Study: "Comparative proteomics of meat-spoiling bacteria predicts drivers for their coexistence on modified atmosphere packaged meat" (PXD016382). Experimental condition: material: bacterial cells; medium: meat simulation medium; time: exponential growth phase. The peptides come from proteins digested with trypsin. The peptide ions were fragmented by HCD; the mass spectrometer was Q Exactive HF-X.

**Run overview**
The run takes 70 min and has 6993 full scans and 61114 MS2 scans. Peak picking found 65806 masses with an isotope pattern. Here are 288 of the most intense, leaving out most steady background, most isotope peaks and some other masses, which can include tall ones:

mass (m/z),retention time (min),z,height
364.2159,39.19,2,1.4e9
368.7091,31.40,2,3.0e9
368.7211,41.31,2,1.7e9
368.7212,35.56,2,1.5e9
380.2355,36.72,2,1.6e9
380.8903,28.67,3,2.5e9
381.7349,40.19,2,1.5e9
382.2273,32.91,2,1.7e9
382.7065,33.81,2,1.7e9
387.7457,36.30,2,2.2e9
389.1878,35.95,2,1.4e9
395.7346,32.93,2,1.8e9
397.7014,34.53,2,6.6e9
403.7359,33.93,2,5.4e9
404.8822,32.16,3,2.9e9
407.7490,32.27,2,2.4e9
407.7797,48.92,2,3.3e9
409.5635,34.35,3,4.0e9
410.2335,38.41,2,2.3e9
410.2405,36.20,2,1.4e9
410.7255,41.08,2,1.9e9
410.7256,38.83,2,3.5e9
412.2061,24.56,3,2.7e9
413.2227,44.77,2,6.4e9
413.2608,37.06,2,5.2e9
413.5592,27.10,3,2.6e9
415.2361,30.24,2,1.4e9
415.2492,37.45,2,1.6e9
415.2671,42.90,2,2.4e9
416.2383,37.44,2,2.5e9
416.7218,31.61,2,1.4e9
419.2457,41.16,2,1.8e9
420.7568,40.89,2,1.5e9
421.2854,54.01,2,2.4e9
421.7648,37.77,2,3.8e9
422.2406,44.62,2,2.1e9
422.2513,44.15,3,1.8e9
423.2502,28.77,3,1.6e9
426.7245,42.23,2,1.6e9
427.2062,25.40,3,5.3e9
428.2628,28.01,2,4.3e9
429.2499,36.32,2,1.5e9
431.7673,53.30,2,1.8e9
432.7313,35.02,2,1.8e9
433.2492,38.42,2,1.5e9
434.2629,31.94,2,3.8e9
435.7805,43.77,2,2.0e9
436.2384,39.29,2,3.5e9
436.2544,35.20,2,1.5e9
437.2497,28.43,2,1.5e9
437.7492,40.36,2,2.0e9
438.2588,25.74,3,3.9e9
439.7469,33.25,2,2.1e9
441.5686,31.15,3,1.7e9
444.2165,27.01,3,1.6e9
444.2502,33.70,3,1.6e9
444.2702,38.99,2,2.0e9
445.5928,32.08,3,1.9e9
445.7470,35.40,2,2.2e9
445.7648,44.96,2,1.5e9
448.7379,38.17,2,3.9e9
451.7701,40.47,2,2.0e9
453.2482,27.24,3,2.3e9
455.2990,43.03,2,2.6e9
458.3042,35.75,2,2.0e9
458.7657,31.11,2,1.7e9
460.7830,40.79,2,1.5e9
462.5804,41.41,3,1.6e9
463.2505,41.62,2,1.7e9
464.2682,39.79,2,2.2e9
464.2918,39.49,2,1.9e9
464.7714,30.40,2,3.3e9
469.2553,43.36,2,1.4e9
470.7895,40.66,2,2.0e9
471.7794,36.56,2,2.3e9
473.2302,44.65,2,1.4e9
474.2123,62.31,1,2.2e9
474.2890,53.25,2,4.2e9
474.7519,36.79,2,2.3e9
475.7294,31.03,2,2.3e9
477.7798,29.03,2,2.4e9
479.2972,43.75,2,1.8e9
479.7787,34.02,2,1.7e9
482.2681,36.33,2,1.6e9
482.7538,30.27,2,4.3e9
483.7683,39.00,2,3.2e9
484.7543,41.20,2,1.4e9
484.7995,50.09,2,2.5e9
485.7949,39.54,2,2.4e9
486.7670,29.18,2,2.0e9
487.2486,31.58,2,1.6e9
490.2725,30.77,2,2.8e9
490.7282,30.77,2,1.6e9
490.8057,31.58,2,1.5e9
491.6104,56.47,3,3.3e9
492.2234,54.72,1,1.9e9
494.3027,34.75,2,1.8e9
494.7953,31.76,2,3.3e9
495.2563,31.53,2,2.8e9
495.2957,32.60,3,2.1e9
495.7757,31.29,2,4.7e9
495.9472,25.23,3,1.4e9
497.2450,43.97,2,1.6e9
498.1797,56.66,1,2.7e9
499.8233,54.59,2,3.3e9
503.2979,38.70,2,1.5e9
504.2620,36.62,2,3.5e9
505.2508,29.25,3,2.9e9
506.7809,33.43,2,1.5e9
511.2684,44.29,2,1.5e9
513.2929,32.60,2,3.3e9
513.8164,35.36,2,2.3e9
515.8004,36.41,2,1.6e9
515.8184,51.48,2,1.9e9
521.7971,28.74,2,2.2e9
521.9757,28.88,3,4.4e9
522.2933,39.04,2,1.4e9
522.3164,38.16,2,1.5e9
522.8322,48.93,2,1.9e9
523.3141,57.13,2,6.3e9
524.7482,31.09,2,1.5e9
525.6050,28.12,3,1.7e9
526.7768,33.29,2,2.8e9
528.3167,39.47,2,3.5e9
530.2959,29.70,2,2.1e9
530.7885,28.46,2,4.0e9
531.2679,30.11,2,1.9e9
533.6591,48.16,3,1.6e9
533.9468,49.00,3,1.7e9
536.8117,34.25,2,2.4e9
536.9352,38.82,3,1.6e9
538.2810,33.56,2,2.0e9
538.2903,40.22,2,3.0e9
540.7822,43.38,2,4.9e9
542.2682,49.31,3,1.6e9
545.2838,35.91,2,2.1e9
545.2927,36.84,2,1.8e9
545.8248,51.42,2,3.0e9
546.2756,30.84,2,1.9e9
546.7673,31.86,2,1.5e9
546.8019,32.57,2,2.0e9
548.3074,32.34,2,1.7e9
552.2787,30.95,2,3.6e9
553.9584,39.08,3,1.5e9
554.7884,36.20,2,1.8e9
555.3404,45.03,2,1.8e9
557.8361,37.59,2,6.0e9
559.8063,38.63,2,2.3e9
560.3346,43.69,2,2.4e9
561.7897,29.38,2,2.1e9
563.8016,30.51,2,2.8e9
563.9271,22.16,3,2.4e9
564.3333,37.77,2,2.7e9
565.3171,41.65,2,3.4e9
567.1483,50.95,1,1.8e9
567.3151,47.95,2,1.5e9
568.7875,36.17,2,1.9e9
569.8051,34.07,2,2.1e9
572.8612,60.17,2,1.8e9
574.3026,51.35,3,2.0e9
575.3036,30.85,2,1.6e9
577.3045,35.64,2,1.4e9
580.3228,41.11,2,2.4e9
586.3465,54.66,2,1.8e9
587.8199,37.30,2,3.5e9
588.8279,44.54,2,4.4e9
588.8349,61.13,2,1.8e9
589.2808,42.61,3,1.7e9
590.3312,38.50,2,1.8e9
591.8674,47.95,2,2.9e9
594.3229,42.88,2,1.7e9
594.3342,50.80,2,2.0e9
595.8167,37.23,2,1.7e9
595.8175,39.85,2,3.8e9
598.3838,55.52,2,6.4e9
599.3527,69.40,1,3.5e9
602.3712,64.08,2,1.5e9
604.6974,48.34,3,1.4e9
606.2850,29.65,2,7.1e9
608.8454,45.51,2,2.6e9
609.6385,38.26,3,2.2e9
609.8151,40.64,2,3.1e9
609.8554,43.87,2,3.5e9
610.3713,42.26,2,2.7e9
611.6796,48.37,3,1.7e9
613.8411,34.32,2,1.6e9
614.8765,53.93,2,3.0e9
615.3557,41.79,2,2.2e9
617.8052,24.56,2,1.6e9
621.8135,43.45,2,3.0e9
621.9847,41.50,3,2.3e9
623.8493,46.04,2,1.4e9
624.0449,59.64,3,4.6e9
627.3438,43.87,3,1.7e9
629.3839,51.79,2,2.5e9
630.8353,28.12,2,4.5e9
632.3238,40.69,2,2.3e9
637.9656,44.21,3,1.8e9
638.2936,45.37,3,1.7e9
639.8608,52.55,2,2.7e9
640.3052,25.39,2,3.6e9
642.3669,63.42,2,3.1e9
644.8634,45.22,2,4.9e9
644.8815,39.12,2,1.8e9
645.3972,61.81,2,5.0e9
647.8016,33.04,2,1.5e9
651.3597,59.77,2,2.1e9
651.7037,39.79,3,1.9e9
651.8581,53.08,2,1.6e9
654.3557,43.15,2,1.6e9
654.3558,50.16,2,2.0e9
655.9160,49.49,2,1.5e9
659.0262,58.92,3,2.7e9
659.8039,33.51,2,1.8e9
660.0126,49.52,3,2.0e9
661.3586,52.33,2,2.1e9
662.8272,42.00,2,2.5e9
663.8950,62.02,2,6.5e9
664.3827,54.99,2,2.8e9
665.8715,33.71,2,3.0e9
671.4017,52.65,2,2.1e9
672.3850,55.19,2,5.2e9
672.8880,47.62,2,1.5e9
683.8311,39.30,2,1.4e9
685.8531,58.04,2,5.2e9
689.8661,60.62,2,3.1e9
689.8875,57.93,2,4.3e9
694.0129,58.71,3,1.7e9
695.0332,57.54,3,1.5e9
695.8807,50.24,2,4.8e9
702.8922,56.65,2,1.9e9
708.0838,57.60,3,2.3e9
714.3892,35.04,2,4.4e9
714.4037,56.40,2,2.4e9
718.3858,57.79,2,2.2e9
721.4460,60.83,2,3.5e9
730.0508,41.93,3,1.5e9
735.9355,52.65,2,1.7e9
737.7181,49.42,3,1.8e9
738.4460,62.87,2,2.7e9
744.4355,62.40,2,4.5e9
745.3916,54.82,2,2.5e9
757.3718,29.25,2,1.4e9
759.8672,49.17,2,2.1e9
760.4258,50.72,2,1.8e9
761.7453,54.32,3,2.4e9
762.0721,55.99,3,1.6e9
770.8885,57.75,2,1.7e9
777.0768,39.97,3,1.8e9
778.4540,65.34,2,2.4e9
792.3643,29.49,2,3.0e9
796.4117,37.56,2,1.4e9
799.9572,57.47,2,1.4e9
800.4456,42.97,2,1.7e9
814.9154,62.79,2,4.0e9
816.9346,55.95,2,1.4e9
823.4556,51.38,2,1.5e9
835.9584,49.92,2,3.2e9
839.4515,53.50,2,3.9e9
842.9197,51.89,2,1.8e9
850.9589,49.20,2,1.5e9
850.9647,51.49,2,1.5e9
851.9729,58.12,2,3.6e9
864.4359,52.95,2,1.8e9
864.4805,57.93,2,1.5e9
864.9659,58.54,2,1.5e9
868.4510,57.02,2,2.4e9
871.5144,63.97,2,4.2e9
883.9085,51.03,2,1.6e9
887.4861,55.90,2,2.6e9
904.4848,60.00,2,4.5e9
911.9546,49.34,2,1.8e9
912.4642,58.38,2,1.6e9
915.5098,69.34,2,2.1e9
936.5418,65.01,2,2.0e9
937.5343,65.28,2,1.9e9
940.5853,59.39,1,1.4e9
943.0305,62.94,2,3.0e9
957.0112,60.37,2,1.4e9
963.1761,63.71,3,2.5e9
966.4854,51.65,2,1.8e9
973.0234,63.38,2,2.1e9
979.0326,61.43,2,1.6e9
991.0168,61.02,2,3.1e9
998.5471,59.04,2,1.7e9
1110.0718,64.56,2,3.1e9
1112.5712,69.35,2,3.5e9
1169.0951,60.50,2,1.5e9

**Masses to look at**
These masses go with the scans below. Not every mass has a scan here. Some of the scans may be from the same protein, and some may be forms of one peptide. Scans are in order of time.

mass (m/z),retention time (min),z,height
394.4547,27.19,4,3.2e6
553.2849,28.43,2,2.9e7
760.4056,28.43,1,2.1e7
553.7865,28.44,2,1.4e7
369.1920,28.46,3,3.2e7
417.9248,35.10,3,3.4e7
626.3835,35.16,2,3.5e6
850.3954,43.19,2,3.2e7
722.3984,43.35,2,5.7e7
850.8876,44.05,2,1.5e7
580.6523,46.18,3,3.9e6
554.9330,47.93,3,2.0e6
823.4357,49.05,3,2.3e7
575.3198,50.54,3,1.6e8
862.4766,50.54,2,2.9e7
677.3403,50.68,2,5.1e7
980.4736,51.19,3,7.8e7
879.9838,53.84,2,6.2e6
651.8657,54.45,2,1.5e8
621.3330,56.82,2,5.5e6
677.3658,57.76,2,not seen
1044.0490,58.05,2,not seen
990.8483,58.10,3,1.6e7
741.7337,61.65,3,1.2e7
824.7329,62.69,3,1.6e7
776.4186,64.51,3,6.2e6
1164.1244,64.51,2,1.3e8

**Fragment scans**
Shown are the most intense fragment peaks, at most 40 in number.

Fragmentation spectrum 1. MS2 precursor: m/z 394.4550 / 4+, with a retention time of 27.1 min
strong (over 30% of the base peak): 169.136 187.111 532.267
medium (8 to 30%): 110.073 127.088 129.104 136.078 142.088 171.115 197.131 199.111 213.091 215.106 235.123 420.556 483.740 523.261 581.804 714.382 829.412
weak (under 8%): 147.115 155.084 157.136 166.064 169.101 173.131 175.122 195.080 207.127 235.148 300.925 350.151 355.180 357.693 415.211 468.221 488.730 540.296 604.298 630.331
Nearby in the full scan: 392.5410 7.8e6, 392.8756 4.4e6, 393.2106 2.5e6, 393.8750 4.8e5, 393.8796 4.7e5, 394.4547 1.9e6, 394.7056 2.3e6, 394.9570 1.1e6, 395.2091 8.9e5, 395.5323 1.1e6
Peptide call: ALEGVEFDLTHTDK [0.35] or something else [0.65]
From: SpaA isopeptide-forming pilin-related protein (RAK27_18400, A0AAW9K7N1), if the peptide is right
Fragment assignments: 110.073 is imm. H, 129.104 is y1-18, 147.115 is y1, 157.136 is a2, 357.693 is y6^2, 415.211 is y7^2, 714.382 is y6, 829.412 is y7

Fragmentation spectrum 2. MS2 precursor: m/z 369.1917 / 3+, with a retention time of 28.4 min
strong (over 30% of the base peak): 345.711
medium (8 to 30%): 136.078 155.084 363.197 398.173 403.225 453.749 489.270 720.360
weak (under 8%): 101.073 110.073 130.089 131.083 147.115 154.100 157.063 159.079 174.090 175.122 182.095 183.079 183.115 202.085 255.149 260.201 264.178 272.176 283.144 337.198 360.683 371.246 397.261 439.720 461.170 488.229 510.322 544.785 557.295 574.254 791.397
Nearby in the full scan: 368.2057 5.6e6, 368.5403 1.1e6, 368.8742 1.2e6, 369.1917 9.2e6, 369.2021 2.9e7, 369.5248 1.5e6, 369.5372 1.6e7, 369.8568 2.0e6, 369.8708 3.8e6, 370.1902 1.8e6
Peptide call: INSAYC[Carbamidomethyl]HLK [0.99]
From: Topological determinant of cell division (CKN69_00355, A0A7Z8G690)
Fragment assignments: 110.073 is imm. H, 130.089 is y1-17, 136.078 is imm. Y, 147.115 is y1, 260.201 is y2, 360.683 is y5^2, 397.261 is y3, 439.720 is y7^2, 488.229 is y8-17^2, 557.295 is y4, 720.360 is y5, 791.397 is y6

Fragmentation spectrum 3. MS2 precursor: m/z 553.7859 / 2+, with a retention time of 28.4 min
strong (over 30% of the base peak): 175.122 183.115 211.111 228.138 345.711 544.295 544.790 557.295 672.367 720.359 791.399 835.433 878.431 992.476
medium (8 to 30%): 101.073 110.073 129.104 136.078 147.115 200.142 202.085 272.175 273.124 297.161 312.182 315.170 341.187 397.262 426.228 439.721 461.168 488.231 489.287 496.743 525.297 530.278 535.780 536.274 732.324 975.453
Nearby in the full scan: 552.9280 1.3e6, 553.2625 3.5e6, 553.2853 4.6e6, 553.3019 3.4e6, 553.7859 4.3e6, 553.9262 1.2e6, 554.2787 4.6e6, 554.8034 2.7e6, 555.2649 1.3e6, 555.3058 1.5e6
Peptide call: INSAYC[Carbamidomethyl]HLK selected as M+1 [0.99]
From: Topological determinant of cell division (CKN69_00355, A0A7Z8G690)
Fragment assignments: 110.073 is imm. H, 129.104 is y1-18, 136.078 is imm. Y, 147.115 is y1, 200.142 is a2, 202.085 is int. NS, 211.111 is b2-17, 228.138 is b2, 273.124 is int. NSA, 297.161 is b3-18, 315.170 is b3, 397.262 is y3, 439.721 is y7^2, 461.168 is int. YC[Carbamidomethyl]H, 488.231 is y8-17^2, 496.743 is y8^2, 557.295 is y4, 720.359 is y5, 791.399 is y6, 878.431 is y7, 975.453 is y8-17, 992.476 is y8

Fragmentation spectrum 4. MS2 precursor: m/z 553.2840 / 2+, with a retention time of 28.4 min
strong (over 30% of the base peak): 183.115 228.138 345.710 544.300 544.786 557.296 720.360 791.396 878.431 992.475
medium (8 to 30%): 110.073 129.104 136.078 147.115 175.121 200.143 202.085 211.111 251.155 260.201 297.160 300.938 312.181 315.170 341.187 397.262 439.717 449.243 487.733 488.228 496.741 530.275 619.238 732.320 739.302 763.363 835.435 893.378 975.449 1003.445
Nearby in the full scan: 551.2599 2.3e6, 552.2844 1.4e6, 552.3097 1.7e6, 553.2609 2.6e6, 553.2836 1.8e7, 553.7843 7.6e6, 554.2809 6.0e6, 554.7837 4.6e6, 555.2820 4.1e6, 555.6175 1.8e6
The same neutral mass as scan 2, at another charge and at about the same time. Recurring here: scan 2's y1, y2, y3, y4, y5, y6 and y7^2.
Peptide call: INSAYC[Carbamidomethyl]HLK [0.99]
From: Topological determinant of cell division (CKN69_00355, A0A7Z8G690)
Fragment assignments: 110.073 is imm. H, 129.104 is y1-18, 136.078 is imm. Y, 147.115 is y1, 200.143 is a2, 202.085 is int. NS, 211.111 is b2-17, 228.138 is b2, 251.155 is int. HL, 260.201 is y2, 297.160 is b3-18, 315.170 is b3, 397.262 is y3, 439.717 is y7^2, 487.733 is y8-18^2, 488.228 is y8-17^2, 496.741 is y8^2, 557.296 is y4, 720.360 is y5, 791.396 is y6, 878.431 is y7, 975.449 is y8-17, 992.475 is y8

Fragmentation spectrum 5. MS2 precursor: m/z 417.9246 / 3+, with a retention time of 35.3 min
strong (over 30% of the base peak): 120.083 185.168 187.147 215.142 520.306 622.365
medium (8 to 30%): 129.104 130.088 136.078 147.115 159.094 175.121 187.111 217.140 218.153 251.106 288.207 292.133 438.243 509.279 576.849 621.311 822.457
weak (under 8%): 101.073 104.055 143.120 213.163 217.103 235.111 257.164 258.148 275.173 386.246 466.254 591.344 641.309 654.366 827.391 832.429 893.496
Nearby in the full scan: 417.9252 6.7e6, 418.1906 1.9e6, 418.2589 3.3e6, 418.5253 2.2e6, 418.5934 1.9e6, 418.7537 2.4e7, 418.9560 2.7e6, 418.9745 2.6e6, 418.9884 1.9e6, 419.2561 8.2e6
Peptide call: VLGIRPETPAAK [0.90]
From: Topological determinant of cell division (CKN69_00355, A0A7Z8G690)
Fragment assignments: 129.104 is y1-18, 130.088 is y1-17, 147.115 is y1, 185.168 is a2, 213.163 is b2, 218.153 is y2, 386.246 is y4, 520.306 is y10^2, 576.849 is y11^2

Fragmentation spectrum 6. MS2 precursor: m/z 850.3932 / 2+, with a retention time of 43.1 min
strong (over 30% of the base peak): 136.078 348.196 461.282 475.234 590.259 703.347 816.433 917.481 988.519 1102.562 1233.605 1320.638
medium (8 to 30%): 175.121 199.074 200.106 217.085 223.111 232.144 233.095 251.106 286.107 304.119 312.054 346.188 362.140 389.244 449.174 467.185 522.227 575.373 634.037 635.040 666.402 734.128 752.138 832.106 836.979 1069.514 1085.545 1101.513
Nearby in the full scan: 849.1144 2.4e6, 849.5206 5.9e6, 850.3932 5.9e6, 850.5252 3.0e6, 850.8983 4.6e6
Peptide call: YSESMNATILDENGR [0.99]
From: Proline--tRNA ligase (proS, A0A7Z8G4K5)
Fragment assignments: 136.078 is imm. Y, 175.121 is y1, 199.074 is int. SE-18, 217.085 is int. SE, 223.111 is a2, 232.144 is y2, 233.095 is b2-18, 251.106 is b2, 286.107 is int. SES-18, 304.119 is int. SES, 346.188 is y3, 362.140 is b3-18, 449.174 is b4-18, 467.185 is b4, 475.234 is y4, 590.259 is y5, 703.347 is y6, 816.433 is y7, 917.481 is y8, 988.519 is y9, 1085.545 is y10-17, 1102.562 is y10, 1233.605 is y11, 1320.638 is y12

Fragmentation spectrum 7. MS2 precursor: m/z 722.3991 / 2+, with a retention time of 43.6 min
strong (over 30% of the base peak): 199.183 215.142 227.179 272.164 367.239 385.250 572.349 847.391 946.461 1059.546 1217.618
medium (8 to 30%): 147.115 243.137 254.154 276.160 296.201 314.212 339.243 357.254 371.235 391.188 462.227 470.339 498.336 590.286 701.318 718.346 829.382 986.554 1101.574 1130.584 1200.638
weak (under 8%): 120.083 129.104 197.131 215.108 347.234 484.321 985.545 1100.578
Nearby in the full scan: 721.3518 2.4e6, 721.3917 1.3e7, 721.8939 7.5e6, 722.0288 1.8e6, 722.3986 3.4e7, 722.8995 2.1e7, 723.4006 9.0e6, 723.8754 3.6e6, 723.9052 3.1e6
Peptide call: LLSAIVEQQADEK [0.99]
From: Proline--tRNA ligase (proS, A0A7Z8G4K5)
Fragment assignments: 129.104 is y1-18, 147.115 is y1, 199.183 is a2, 227.179 is b2, 254.154 is int. LSA-18, 272.164 is int. LSA, 276.160 is y2, 296.201 is b3-18, 314.212 is b3, 357.254 is a4, 367.239 is b4-18, 371.235 is int. SAIV, 385.250 is b4, 391.188 is y3, 462.227 is y4, 470.339 is a5, 498.336 is b5, 590.286 is y5, 701.318 is y6-17, 718.346 is y6, 829.382 is y7-18, 847.391 is y7, 946.461 is y8, 1059.546 is y9, 1130.584 is y10, 1217.618 is y11
Likely also present: EIVDGDQIPQSLK (2+), giving 243.137 is b2, 347.234 is y3, 572.349 is y5, 985.545 is y9, 1100.578 is y10

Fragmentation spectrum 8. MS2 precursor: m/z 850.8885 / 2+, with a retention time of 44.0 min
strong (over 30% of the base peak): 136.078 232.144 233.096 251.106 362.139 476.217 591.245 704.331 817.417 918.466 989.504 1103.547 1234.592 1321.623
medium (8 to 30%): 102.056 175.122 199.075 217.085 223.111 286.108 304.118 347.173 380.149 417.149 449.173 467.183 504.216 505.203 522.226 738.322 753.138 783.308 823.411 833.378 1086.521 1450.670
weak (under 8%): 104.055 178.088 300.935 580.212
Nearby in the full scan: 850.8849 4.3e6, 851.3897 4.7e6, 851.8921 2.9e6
Against scan 6, the neutral mass is about 0.99 Da heavier. Recurring here: that scan's b2, b4, y1 and y2. Moved by the same mass: scan 6's y3 to 347.173, y4 to 476.217, y5 to 591.245, y6 to 704.331, y7 to 817.417.
Peptide call: YSESMNATILDEN[Deamidated]GR [0.99]
From: Proline--tRNA ligase (proS, A0A7Z8G4K5)
Fragment assignments: 102.056 is imm. E, 104.055 is imm. M, 136.078 is imm. Y, 175.122 is y1, 199.075 is int. SE-18, 217.085 is int. SE, 223.111 is a2, 232.144 is y2, 233.096 is b2-18, 251.106 is b2, 286.108 is int. SES-18, 304.118 is int. SES, 347.173 is y3, 362.139 is b3-18, 380.149 is b3, 449.173 is b4-18, 467.183 is b4, 476.217 is y4, 580.212 is b5-18, 591.245 is y5, 704.331 is y6, 783.308 is b7, 817.417 is y7, 918.466 is y8, 989.504 is y9, 1086.521 is y10-17, 1103.547 is y10, 1234.592 is y11, 1321.623 is y12, 1450.670 is y13

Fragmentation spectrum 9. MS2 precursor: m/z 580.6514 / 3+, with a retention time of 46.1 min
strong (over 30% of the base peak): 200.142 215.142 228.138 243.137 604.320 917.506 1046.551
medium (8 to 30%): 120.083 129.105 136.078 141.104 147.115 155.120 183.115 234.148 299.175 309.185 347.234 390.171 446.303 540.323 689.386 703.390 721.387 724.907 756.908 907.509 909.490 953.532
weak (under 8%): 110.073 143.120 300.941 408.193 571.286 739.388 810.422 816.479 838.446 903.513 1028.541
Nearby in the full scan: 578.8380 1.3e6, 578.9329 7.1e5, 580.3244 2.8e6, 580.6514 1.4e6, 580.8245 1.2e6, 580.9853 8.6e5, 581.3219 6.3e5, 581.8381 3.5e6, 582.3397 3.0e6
Peptide call: NIAPYEVHLVPVNM[Oxidation]K [0.99]
From: Proline--tRNA ligase (proS, A0A7Z8G4K5)
Fragment assignments: 110.073 is imm. H, 129.105 is y1-18, 136.078 is imm. Y, 147.115 is y1, 200.142 is a2, 228.138 is b2, 299.175 is b3, 390.171 is int. PYE, 408.193 is y3, 540.323 is y5-64, 604.320 is y5, 689.386 is y12-64^2, 703.390 is y6, 721.387 is y12^2, 724.907 is y13-64^2, 739.388 is int. PYEVHL, 756.908 is y13^2, 816.479 is y7, 953.532 is y8
Likely also present: IEGGDELVLSK (2+), giving 234.148 is y2, 243.137 is b2, 347.234 is y3, 446.303 is y4, 917.506 is y9, 1046.551 is y10

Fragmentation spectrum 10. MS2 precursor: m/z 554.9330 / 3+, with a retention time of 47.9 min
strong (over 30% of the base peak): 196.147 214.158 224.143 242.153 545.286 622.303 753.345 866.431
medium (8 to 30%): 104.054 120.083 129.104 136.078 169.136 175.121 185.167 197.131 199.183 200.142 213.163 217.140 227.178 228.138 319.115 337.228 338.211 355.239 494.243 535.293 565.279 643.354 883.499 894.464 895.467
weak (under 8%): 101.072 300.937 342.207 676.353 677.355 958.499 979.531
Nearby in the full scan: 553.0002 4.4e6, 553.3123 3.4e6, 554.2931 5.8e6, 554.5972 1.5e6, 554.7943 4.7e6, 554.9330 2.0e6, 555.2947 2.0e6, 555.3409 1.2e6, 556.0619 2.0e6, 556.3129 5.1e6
Peptide call: unidentified

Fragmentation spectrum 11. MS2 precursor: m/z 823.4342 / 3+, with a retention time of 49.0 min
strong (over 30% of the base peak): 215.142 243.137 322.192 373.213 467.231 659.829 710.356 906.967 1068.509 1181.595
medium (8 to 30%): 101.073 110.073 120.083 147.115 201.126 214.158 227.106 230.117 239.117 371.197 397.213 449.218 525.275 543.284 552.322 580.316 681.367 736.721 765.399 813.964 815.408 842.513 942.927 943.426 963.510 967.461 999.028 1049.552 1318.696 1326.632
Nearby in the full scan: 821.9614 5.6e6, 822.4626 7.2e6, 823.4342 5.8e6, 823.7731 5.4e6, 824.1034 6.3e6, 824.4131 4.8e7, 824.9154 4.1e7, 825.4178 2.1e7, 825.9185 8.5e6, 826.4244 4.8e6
Peptide call: LEQTAIYEDSPHEIGVVTIPEK [0.90]
From: Topological determinant of cell division (CKN69_00355, A0A7Z8G690)
Fragment assignments: 101.073 is imm. Q, 110.073 is imm. H, 147.115 is y1, 215.142 is a2, 243.137 is b2, 371.197 is b3, 373.213 is y3, 525.275 is b5-18, 543.284 is b5, 842.513 is y8, 906.967 is y16^2, 963.510 is y17^2, 999.028 is y18^2, 1049.552 is y19^2
Likely also present: DITHLTSDQLSDFR (2+), giving 322.192 is y2, 467.231 is b4, 580.316 is b5, 681.367 is b6, 765.399 is y6, 967.461 is y8, 1068.509 is y9, 1181.595 is y10, 1326.632 is b12

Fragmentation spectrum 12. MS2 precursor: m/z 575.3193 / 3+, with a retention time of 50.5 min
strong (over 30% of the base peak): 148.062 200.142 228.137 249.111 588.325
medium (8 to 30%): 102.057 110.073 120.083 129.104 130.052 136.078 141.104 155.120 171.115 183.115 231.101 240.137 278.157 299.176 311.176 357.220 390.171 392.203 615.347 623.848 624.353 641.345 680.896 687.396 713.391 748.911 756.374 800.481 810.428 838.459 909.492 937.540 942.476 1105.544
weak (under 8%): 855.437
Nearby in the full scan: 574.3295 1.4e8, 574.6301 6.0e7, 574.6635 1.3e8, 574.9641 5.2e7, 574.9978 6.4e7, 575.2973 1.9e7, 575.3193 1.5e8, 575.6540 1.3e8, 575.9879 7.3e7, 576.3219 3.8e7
Compared with scan 9, the neutral mass is about 16.00 Da lighter. Recurring here: that scan's b2 and b3. Moved by the same mass: scan 9's y3 to 392.203, y5 to 588.325, y6 to 687.396, y7 to 800.481, y8 to 937.540.
Peptide call: NIAPYEVHLVPVNMK [0.99]
From: Proline--tRNA ligase (proS, A0A7Z8G4K5)
Fragment assignments: 102.057 is imm. E, 110.073 is imm. H, 129.104 is y1-18, 136.078 is imm. Y, 200.142 is a2, 228.137 is b2, 278.157 is y2, 299.176 is b3, 311.176 is int. PVN, 390.171 is int. PYE, 392.203 is y3, 588.325 is y5, 687.396 is y6, 713.391 is y12^2, 748.911 is y13^2, 800.481 is y7, 937.540 is y8

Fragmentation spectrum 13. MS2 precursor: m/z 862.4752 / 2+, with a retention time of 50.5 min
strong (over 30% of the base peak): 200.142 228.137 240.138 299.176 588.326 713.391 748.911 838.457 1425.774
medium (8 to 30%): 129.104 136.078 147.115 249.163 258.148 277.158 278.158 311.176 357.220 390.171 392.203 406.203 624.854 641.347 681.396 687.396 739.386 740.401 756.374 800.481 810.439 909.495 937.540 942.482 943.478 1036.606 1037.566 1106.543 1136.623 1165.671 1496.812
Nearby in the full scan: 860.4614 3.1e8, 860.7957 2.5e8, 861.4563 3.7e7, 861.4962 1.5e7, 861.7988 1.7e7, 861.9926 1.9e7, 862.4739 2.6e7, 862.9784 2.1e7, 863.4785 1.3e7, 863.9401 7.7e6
Same neutral mass as scan 12, at another charge and at about the same time. Recurring here: that scan's y2, y3, y5, y6, y7, y8, y12^2 and y13^2.
Peptide call: NIAPYEVHLVPVNMK [0.99]
From: Proline--tRNA ligase (proS, A0A7Z8G4K5)
Fragment assignments: 129.104 is y1-18, 136.078 is imm. Y, 147.115 is y1, 200.142 is a2, 228.137 is b2, 278.158 is y2, 299.176 is b3, 311.176 is int. PVN, 390.171 is int. PYE, 392.203 is y3, 588.326 is y5, 687.396 is y6, 713.391 is y12^2, 739.386 is int. PYEVHL, 740.401 is y13-17^2, 748.911 is y13^2, 800.481 is y7, 937.540 is y8, 1036.606 is y9, 1136.623 is b10, 1425.774 is y12, 1496.812 is y13

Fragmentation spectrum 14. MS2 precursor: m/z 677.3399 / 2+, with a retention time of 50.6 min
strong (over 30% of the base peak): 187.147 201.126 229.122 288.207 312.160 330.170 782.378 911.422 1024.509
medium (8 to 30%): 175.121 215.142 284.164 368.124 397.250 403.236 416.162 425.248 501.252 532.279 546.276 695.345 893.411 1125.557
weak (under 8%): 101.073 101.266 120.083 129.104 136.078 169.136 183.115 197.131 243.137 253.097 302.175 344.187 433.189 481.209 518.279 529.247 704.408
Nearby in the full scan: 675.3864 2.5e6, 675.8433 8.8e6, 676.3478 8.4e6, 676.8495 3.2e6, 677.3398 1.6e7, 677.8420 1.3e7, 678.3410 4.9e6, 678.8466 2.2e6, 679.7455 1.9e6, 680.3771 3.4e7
Peptide call: DLTIESYEDLR [0.99]
From: Proline--tRNA ligase (proS, A0A7Z8G4K5)
Fragment assignments: 136.078 is imm. Y, 175.121 is y1, 187.147 is int. LT-28, 197.131 is int. LT-18, 201.126 is a2, 215.142 is int. LT, 229.122 is b2, 243.137 is int. IE, 288.207 is y2, 302.175 is a3, 312.160 is b3-18, 330.170 is b3, 344.187 is int. TIE, 403.236 is y3, 425.248 is b4-18, 532.279 is y4, 695.345 is y5, 782.378 is y6, 893.411 is y7-18, 911.422 is y7, 1024.509 is y8, 1125.557 is y9

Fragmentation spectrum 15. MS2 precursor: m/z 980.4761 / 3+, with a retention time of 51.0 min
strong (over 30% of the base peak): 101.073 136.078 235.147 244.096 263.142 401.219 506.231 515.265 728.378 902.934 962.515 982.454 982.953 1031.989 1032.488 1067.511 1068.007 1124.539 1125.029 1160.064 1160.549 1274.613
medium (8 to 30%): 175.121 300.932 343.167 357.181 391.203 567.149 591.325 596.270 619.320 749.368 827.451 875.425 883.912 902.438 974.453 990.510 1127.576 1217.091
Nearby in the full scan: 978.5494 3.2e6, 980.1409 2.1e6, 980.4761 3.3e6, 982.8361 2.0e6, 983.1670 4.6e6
Peptide call: YVQDLANAVC[Carbamidomethyl]GANETGFHYVNVNPER selected as M+2 [0.90] or YVQDLAN[Deamidated]AVC[Carbamidomethyl]GANETGFHYVNVNPER selected as M+1 [0.05]
From: Proline--tRNA ligase (proS, A0A7Z8G4K5)
Fragment assignments, assuming the first: 101.073 is imm. Q, 136.078 is imm. Y, 175.121 is y1, 235.147 is a2, 244.096 is int. QD, 263.142 is b2, 343.167 is int. VQD, 357.181 is int. QDL, 391.203 is b3, 401.219 is y3, 506.231 is b4, 515.265 is y4, 591.325 is a5, 619.320 is b5, 728.378 is y6, 827.451 is y7, 902.438 is y16^2, 902.934 is y16^2 isotope, 974.453 is b18^2, 982.454 is y17^2, 982.953 is y17^2 isotope, 990.510 is y8, 1031.989 is y18^2, 1032.488 is y18^2 isotope, 1067.511 is y19^2, 1068.007 is y19^2 isotope, 1124.539 is y20^2, 1127.576 is y9

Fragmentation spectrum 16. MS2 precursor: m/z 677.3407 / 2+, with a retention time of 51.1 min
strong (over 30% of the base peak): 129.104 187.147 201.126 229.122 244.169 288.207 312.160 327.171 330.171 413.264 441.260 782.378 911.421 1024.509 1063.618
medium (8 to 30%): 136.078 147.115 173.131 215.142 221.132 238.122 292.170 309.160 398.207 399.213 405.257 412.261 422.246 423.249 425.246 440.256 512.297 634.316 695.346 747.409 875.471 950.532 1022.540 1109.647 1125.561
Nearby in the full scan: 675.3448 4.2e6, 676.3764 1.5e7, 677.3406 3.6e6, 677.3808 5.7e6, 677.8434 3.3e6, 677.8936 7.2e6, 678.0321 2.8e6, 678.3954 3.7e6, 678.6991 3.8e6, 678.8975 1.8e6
Same precursor as scan 14 and at about the same time. Recurring here: that scan's b2, b3, y2, y5, y6, y7, y8 and y9.
Peptide call: DLTIESYEDLR [0.99]
From: Proline--tRNA ligase (proS, A0A7Z8G4K5)
Fragment assignments: 136.078 is imm. Y, 201.126 is a2, 229.122 is b2, 288.207 is y2, 312.160 is b3-18, 330.171 is b3, 425.246 is b4-18, 695.346 is y5, 782.378 is y6, 911.421 is y7, 1024.509 is y8, 1125.561 is y9

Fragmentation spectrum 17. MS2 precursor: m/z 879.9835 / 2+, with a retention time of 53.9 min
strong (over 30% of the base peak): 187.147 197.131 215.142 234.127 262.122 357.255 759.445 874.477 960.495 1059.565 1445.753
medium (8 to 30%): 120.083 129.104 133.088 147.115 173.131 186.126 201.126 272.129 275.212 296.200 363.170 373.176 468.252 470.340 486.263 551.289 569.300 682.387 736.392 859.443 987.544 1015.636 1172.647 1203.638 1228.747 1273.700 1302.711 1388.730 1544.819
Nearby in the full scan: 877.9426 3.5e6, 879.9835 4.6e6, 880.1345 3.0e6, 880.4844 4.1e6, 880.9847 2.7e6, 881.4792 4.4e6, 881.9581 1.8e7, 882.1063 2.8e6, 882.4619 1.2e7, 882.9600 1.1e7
Peptide call: LTVGDTIVTC[Carbamidomethyl]NDLPIK [0.99]
From: Topological determinant of cell division (CKN69_00355, A0A7Z8G690)
Fragment assignments: 129.104 is y1-18, 147.115 is y1, 173.131 is int. TV-28, 187.147 is a2, 197.131 is b2-18, 201.126 is int. TV, 215.142 is b2, 272.129 is int. VGD, 296.200 is b3-18, 357.255 is y3, 373.176 is int. TVGD, 468.252 is b5-18, 470.340 is y4, 486.263 is b5, 569.300 is b6-18, 682.387 is b7-18, 859.443 is y7, 960.495 is y8, 1059.565 is y9, 1172.647 is y10, 1273.700 is y11, 1388.730 is y12, 1445.753 is y13, 1544.819 is y14

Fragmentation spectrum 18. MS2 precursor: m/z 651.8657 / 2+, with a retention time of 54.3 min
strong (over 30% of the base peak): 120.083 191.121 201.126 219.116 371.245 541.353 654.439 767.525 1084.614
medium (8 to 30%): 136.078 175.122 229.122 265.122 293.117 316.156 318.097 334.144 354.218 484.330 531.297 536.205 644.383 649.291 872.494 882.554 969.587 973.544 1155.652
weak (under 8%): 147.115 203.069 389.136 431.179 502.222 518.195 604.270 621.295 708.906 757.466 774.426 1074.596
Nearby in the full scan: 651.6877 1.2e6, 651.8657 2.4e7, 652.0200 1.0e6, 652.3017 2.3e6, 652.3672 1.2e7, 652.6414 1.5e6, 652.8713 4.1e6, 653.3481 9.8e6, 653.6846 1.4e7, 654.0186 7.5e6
Peptide call: FADSDLIGIPVR [0.50] or FADSDLIGLPVR [0.50]
From: Proline--tRNA ligase (proS, A0A7Z8G4K5)
Fragment assignments, assuming the first: 120.083 is imm. F, 175.122 is y1, 191.121 is a2, 203.069 is int. DS, 219.116 is b2, 316.156 is int. SDL, 318.097 is int. DSD, 334.144 is b3, 354.218 is y3-17, 371.245 is y3, 389.136 is int. ADSD, 484.330 is y4, 518.195 is b5-18, 536.205 is b5, 541.353 is y5, 621.295 is a6, 649.291 is b6, 654.439 is y6, 767.525 is y7, 882.554 is y8, 969.587 is y9, 1084.614 is y10, 1155.652 is y11
Likely also present: DLTTDLIINER (2+), giving 229.122 is b2, 531.297 is y4, 644.383 is y5, 757.466 is y6, 872.494 is y7, 973.544 is y8, 1074.596 is y9

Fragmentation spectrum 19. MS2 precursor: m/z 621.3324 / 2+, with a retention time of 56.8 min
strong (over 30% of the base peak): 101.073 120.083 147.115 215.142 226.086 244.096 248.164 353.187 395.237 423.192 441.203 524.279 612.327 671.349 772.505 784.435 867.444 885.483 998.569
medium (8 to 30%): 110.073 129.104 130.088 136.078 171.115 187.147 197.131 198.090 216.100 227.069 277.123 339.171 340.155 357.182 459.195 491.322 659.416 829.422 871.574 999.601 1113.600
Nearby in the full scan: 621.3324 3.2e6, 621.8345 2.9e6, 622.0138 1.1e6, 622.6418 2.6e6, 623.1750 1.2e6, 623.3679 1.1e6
Peptide call: QDLTLFEFTK [0.99]
From: Glycoside hydrolase family 13 protein (MX635_04030, A0AAW8RD57)
Fragment assignments: 101.073 is a1, 120.083 is imm. F, 129.104 is y1-18, 130.088 is y1-17, 147.115 is y1, 187.147 is int. LT-28, 197.131 is int. LT-18, 215.142 is int. LT, 216.100 is a2, 226.086 is b2-18, 227.069 is b2-17, 244.096 is b2, 248.164 is y2, 277.123 is int. FE, 339.171 is b3-18, 340.155 is b3-17, 357.182 is b3, 395.237 is y3, 441.203 is b4-17, 524.279 is y4, 612.327 is precursor-18^2, 671.349 is y5, 784.435 is y6, 829.422 is b7-18, 885.483 is y7, 998.569 is y8, 1113.600 is y9

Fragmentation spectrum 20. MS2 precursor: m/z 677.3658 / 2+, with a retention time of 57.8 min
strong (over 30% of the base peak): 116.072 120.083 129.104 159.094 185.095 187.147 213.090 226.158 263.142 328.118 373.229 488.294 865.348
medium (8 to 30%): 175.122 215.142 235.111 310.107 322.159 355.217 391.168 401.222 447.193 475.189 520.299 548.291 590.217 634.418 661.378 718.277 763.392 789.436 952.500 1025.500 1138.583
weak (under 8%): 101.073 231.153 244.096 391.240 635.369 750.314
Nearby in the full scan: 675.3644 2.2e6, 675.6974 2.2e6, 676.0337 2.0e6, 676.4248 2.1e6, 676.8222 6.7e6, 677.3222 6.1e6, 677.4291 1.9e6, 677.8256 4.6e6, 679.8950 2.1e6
Peptide call: TIWYQIFPER selected as M+1 [0.99]
From: Glycoside hydrolase family 13 protein (MX635_04030, A0AAW8RD57)
Fragment assignments: 101.073 is imm. Q, 120.083 is imm. F, 159.094 is imm. W, 175.122 is y1, 187.147 is a2, 215.142 is b2, 373.229 is a3, 401.222 is b3, 548.291 is y4, 661.378 is y5, 789.436 is y6, 952.500 is b7, 1138.583 is y8

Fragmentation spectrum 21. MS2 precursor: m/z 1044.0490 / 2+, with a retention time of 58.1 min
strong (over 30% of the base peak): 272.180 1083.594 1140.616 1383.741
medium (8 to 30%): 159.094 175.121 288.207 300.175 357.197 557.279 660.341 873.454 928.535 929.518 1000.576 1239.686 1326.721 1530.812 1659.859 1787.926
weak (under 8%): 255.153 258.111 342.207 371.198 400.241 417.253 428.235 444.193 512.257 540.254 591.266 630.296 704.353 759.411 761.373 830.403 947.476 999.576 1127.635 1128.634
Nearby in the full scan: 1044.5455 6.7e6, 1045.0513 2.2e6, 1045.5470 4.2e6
Peptide call: WIGAEFGSVGPINVNEEIR [0.99]
From: Proline--tRNA ligase (proS, A0A7Z8G4K5)
Fragment assignments: 159.094 is imm. W, 175.121 is y1, 258.111 is int. GAE, 272.180 is a2, 288.207 is y2, 300.175 is b2, 357.197 is b3, 371.198 is int. IGAE, 400.241 is a4, 417.253 is y3, 428.235 is b4, 557.279 is b5, 660.341 is y5, 704.353 is b6, 759.411 is y6, 761.373 is b7, 830.403 is b8-18, 873.454 is y7, 947.476 is b9, 1083.594 is y9, 1140.616 is y10, 1239.686 is y11, 1326.721 is y12, 1383.741 is y13, 1530.812 is y14, 1659.859 is y15, 1787.926 is y17

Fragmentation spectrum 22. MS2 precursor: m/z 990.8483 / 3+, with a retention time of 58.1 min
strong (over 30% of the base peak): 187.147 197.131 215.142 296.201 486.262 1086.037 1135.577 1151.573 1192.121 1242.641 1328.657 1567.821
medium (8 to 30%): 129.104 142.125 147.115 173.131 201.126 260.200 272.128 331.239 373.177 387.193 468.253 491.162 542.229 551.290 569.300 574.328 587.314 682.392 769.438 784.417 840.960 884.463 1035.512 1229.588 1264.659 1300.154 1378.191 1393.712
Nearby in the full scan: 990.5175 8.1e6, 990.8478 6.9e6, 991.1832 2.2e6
Peptide call: LTVGDTIVTC[Carbamidomethyl]NDLPIKTEDDFYQALK selected as M+1 [0.99]
From: Topological determinant of cell division (CKN69_00355, A0A7Z8G690)
Fragment assignments: 129.104 is y1-18, 147.115 is y1, 173.131 is int. TV-28, 187.147 is a2, 197.131 is b2-18, 201.126 is int. TV, 215.142 is b2, 260.200 is y2, 272.128 is int. VGD, 296.201 is b3-18, 331.239 is y3, 373.177 is int. TVGD, 387.193 is int. GDTI, 468.253 is b5-18, 486.262 is b5, 491.162 is int. TC[Carbamidomethyl]ND, 569.300 is b6-18, 587.314 is b6, 682.392 is b7-18, 769.438 is y6, 784.417 is y13^2, 840.960 is y14^2, 884.463 is y7, 1035.512 is y17^2, 1086.037 is y18^2, 1135.577 is y19^2, 1192.121 is y20^2, 1229.588 is y10, 1242.641 is y21^2, 1300.154 is y22^2, 1328.657 is y23^2, 1378.191 is y24^2, 1567.821 is y13

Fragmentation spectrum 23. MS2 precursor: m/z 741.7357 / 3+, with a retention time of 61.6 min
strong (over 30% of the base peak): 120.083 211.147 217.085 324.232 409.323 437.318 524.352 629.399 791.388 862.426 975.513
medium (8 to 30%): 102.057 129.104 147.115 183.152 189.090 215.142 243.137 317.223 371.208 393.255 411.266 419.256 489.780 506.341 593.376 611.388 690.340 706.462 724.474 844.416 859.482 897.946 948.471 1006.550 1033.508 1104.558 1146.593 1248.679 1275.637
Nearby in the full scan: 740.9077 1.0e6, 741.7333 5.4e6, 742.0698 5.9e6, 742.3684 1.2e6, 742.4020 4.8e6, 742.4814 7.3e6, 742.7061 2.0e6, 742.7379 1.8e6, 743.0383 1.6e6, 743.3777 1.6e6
Peptide call: LKNFLGADFLELATDEEAVK [0.90]
From: Proline--tRNA ligase (proS, A0A7Z8G4K5)
Fragment assignments: 102.057 is imm. E, 120.083 is imm. F, 129.104 is y1-18, 147.115 is y1, 317.223 is y3, 690.340 is y6, 791.388 is y7, 844.416 is y8-18, 859.482 is b8, 862.426 is y8, 975.513 is y9, 1006.550 is b9, 1104.558 is y10, 1248.679 is b11

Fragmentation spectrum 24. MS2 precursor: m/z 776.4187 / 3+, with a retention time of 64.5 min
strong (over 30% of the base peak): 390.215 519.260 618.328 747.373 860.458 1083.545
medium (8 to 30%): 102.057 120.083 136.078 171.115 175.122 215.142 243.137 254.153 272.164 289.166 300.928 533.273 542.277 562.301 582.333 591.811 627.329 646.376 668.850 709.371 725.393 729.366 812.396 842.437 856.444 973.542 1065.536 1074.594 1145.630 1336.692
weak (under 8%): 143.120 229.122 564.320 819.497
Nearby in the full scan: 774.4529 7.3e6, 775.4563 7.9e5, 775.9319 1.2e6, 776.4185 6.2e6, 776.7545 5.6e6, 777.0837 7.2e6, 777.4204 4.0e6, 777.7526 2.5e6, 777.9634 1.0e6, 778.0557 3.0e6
Peptide call: VATPNVGSVEEVATLLEVETNR [0.99]
From: Proline--tRNA ligase (proS, A0A7Z8G4K5)
Fragment assignments: 102.057 is imm. E, 143.120 is a2, 171.115 is b2, 175.122 is y1, 215.142 is int. TL, 229.122 is int. VE, 243.137 is int. LE, 254.153 is b3-18, 272.164 is b3, 289.166 is y2, 390.215 is y3, 519.260 is y4, 564.320 is b6-18, 582.333 is b6, 618.328 is y5, 729.366 is y6-18, 747.373 is y6, 860.458 is y7, 973.542 is y8, 1065.536 is b11-18, 1074.594 is y9, 1083.545 is b11, 1145.630 is y10, 1336.692 is b14-18

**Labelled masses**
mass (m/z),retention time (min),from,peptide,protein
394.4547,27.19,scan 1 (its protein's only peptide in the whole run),ALEGVEFDLTHTDK (only a guess),"SpaA isopeptide-forming pilin-related protein (A0AAW9K7N1), if the peptide is right (rests on one peptide)"
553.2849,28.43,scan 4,INSAYC[Carbamidomethyl]HLK,Topological determinant of cell division (A0A7Z8G690)
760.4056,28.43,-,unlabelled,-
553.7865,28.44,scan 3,INSAYC[Carbamidomethyl]HLK selected as M+1,Topological determinant of cell division (A0A7Z8G690)
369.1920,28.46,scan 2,INSAYC[Carbamidomethyl]HLK,Topological determinant of cell division (A0A7Z8G690)
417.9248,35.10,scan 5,VLGIRPETPAAK,Topological determinant of cell division (A0A7Z8G690)
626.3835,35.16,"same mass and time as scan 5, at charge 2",VLGIRPETPAAK,Topological determinant of cell division (A0A7Z8G690)
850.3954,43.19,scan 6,YSESMNATILDENGR,proS
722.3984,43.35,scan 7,LLSAIVEQQADEK,proS
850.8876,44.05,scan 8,YSESMNATILDEN[Deamidated]GR,proS
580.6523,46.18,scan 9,NIAPYEVHLVPVNM[Oxidation]K,proS
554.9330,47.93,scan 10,unlabelled,-
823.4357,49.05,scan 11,LEQTAIYEDSPHEIGVVTIPEK,Topological determinant of cell division (A0A7Z8G690)
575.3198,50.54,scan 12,NIAPYEVHLVPVNMK,proS
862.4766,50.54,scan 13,NIAPYEVHLVPVNMK,proS
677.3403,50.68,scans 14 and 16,DLTIESYEDLR,proS
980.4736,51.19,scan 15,YVQDLANAVC[Carbamidomethyl]GANETGFHYVNVNPER selected as M+2,proS
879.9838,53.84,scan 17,LTVGDTIVTC[Carbamidomethyl]NDLPIK,Topological determinant of cell division (A0A7Z8G690)
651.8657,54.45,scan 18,FADSDLIGIPVR (I or L uncertain),proS
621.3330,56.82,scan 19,QDLTLFEFTK,Glycoside hydrolase family 13 protein (A0AAW8RD57)
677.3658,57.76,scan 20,TIWYQIFPER selected as M+1,Glycoside hydrolase family 13 protein (A0AAW8RD57)
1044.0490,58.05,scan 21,WIGAEFGSVGPINVNEEIR,proS
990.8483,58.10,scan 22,LTVGDTIVTC[Carbamidomethyl]NDLPIKTEDDFYQALK selected as M+1,Topological determinant of cell division (A0A7Z8G690)
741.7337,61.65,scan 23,LKNFLGADFLELATDEEAVK,proS
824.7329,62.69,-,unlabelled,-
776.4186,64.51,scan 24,VATPNVGSVEEVATLLEVETNR,proS
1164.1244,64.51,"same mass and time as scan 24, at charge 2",VATPNVGSVEEVATLLEVETNR,proS

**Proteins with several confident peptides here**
- Scans 2, 3, 4, 5, 11, 17 and 22: 5 peptides of Topological determinant of cell division (CKN69_00355, A0A7Z8G690). These scans cover residues 317-328, 331-365 and 375-396 of its 398 residues.
- Scans 6, 7, 8, 9, 12, 13, 14, 15, 16, 18, 21, 23 and 24: 9 peptides of Proline--tRNA ligase (proS, A0A7Z8G4K5). These scans cover residues 255-276, 305-343, 349-385, 418-432, 448-460, 467-481 and 516-527 of its 568 residues.
- Scans 19 and 20: 2 peptides of Glycoside hydrolase family 13 protein (MX635_04030, A0AAW8RD57). These scans cover residues 138-147 and 494-503 of its 588 residues.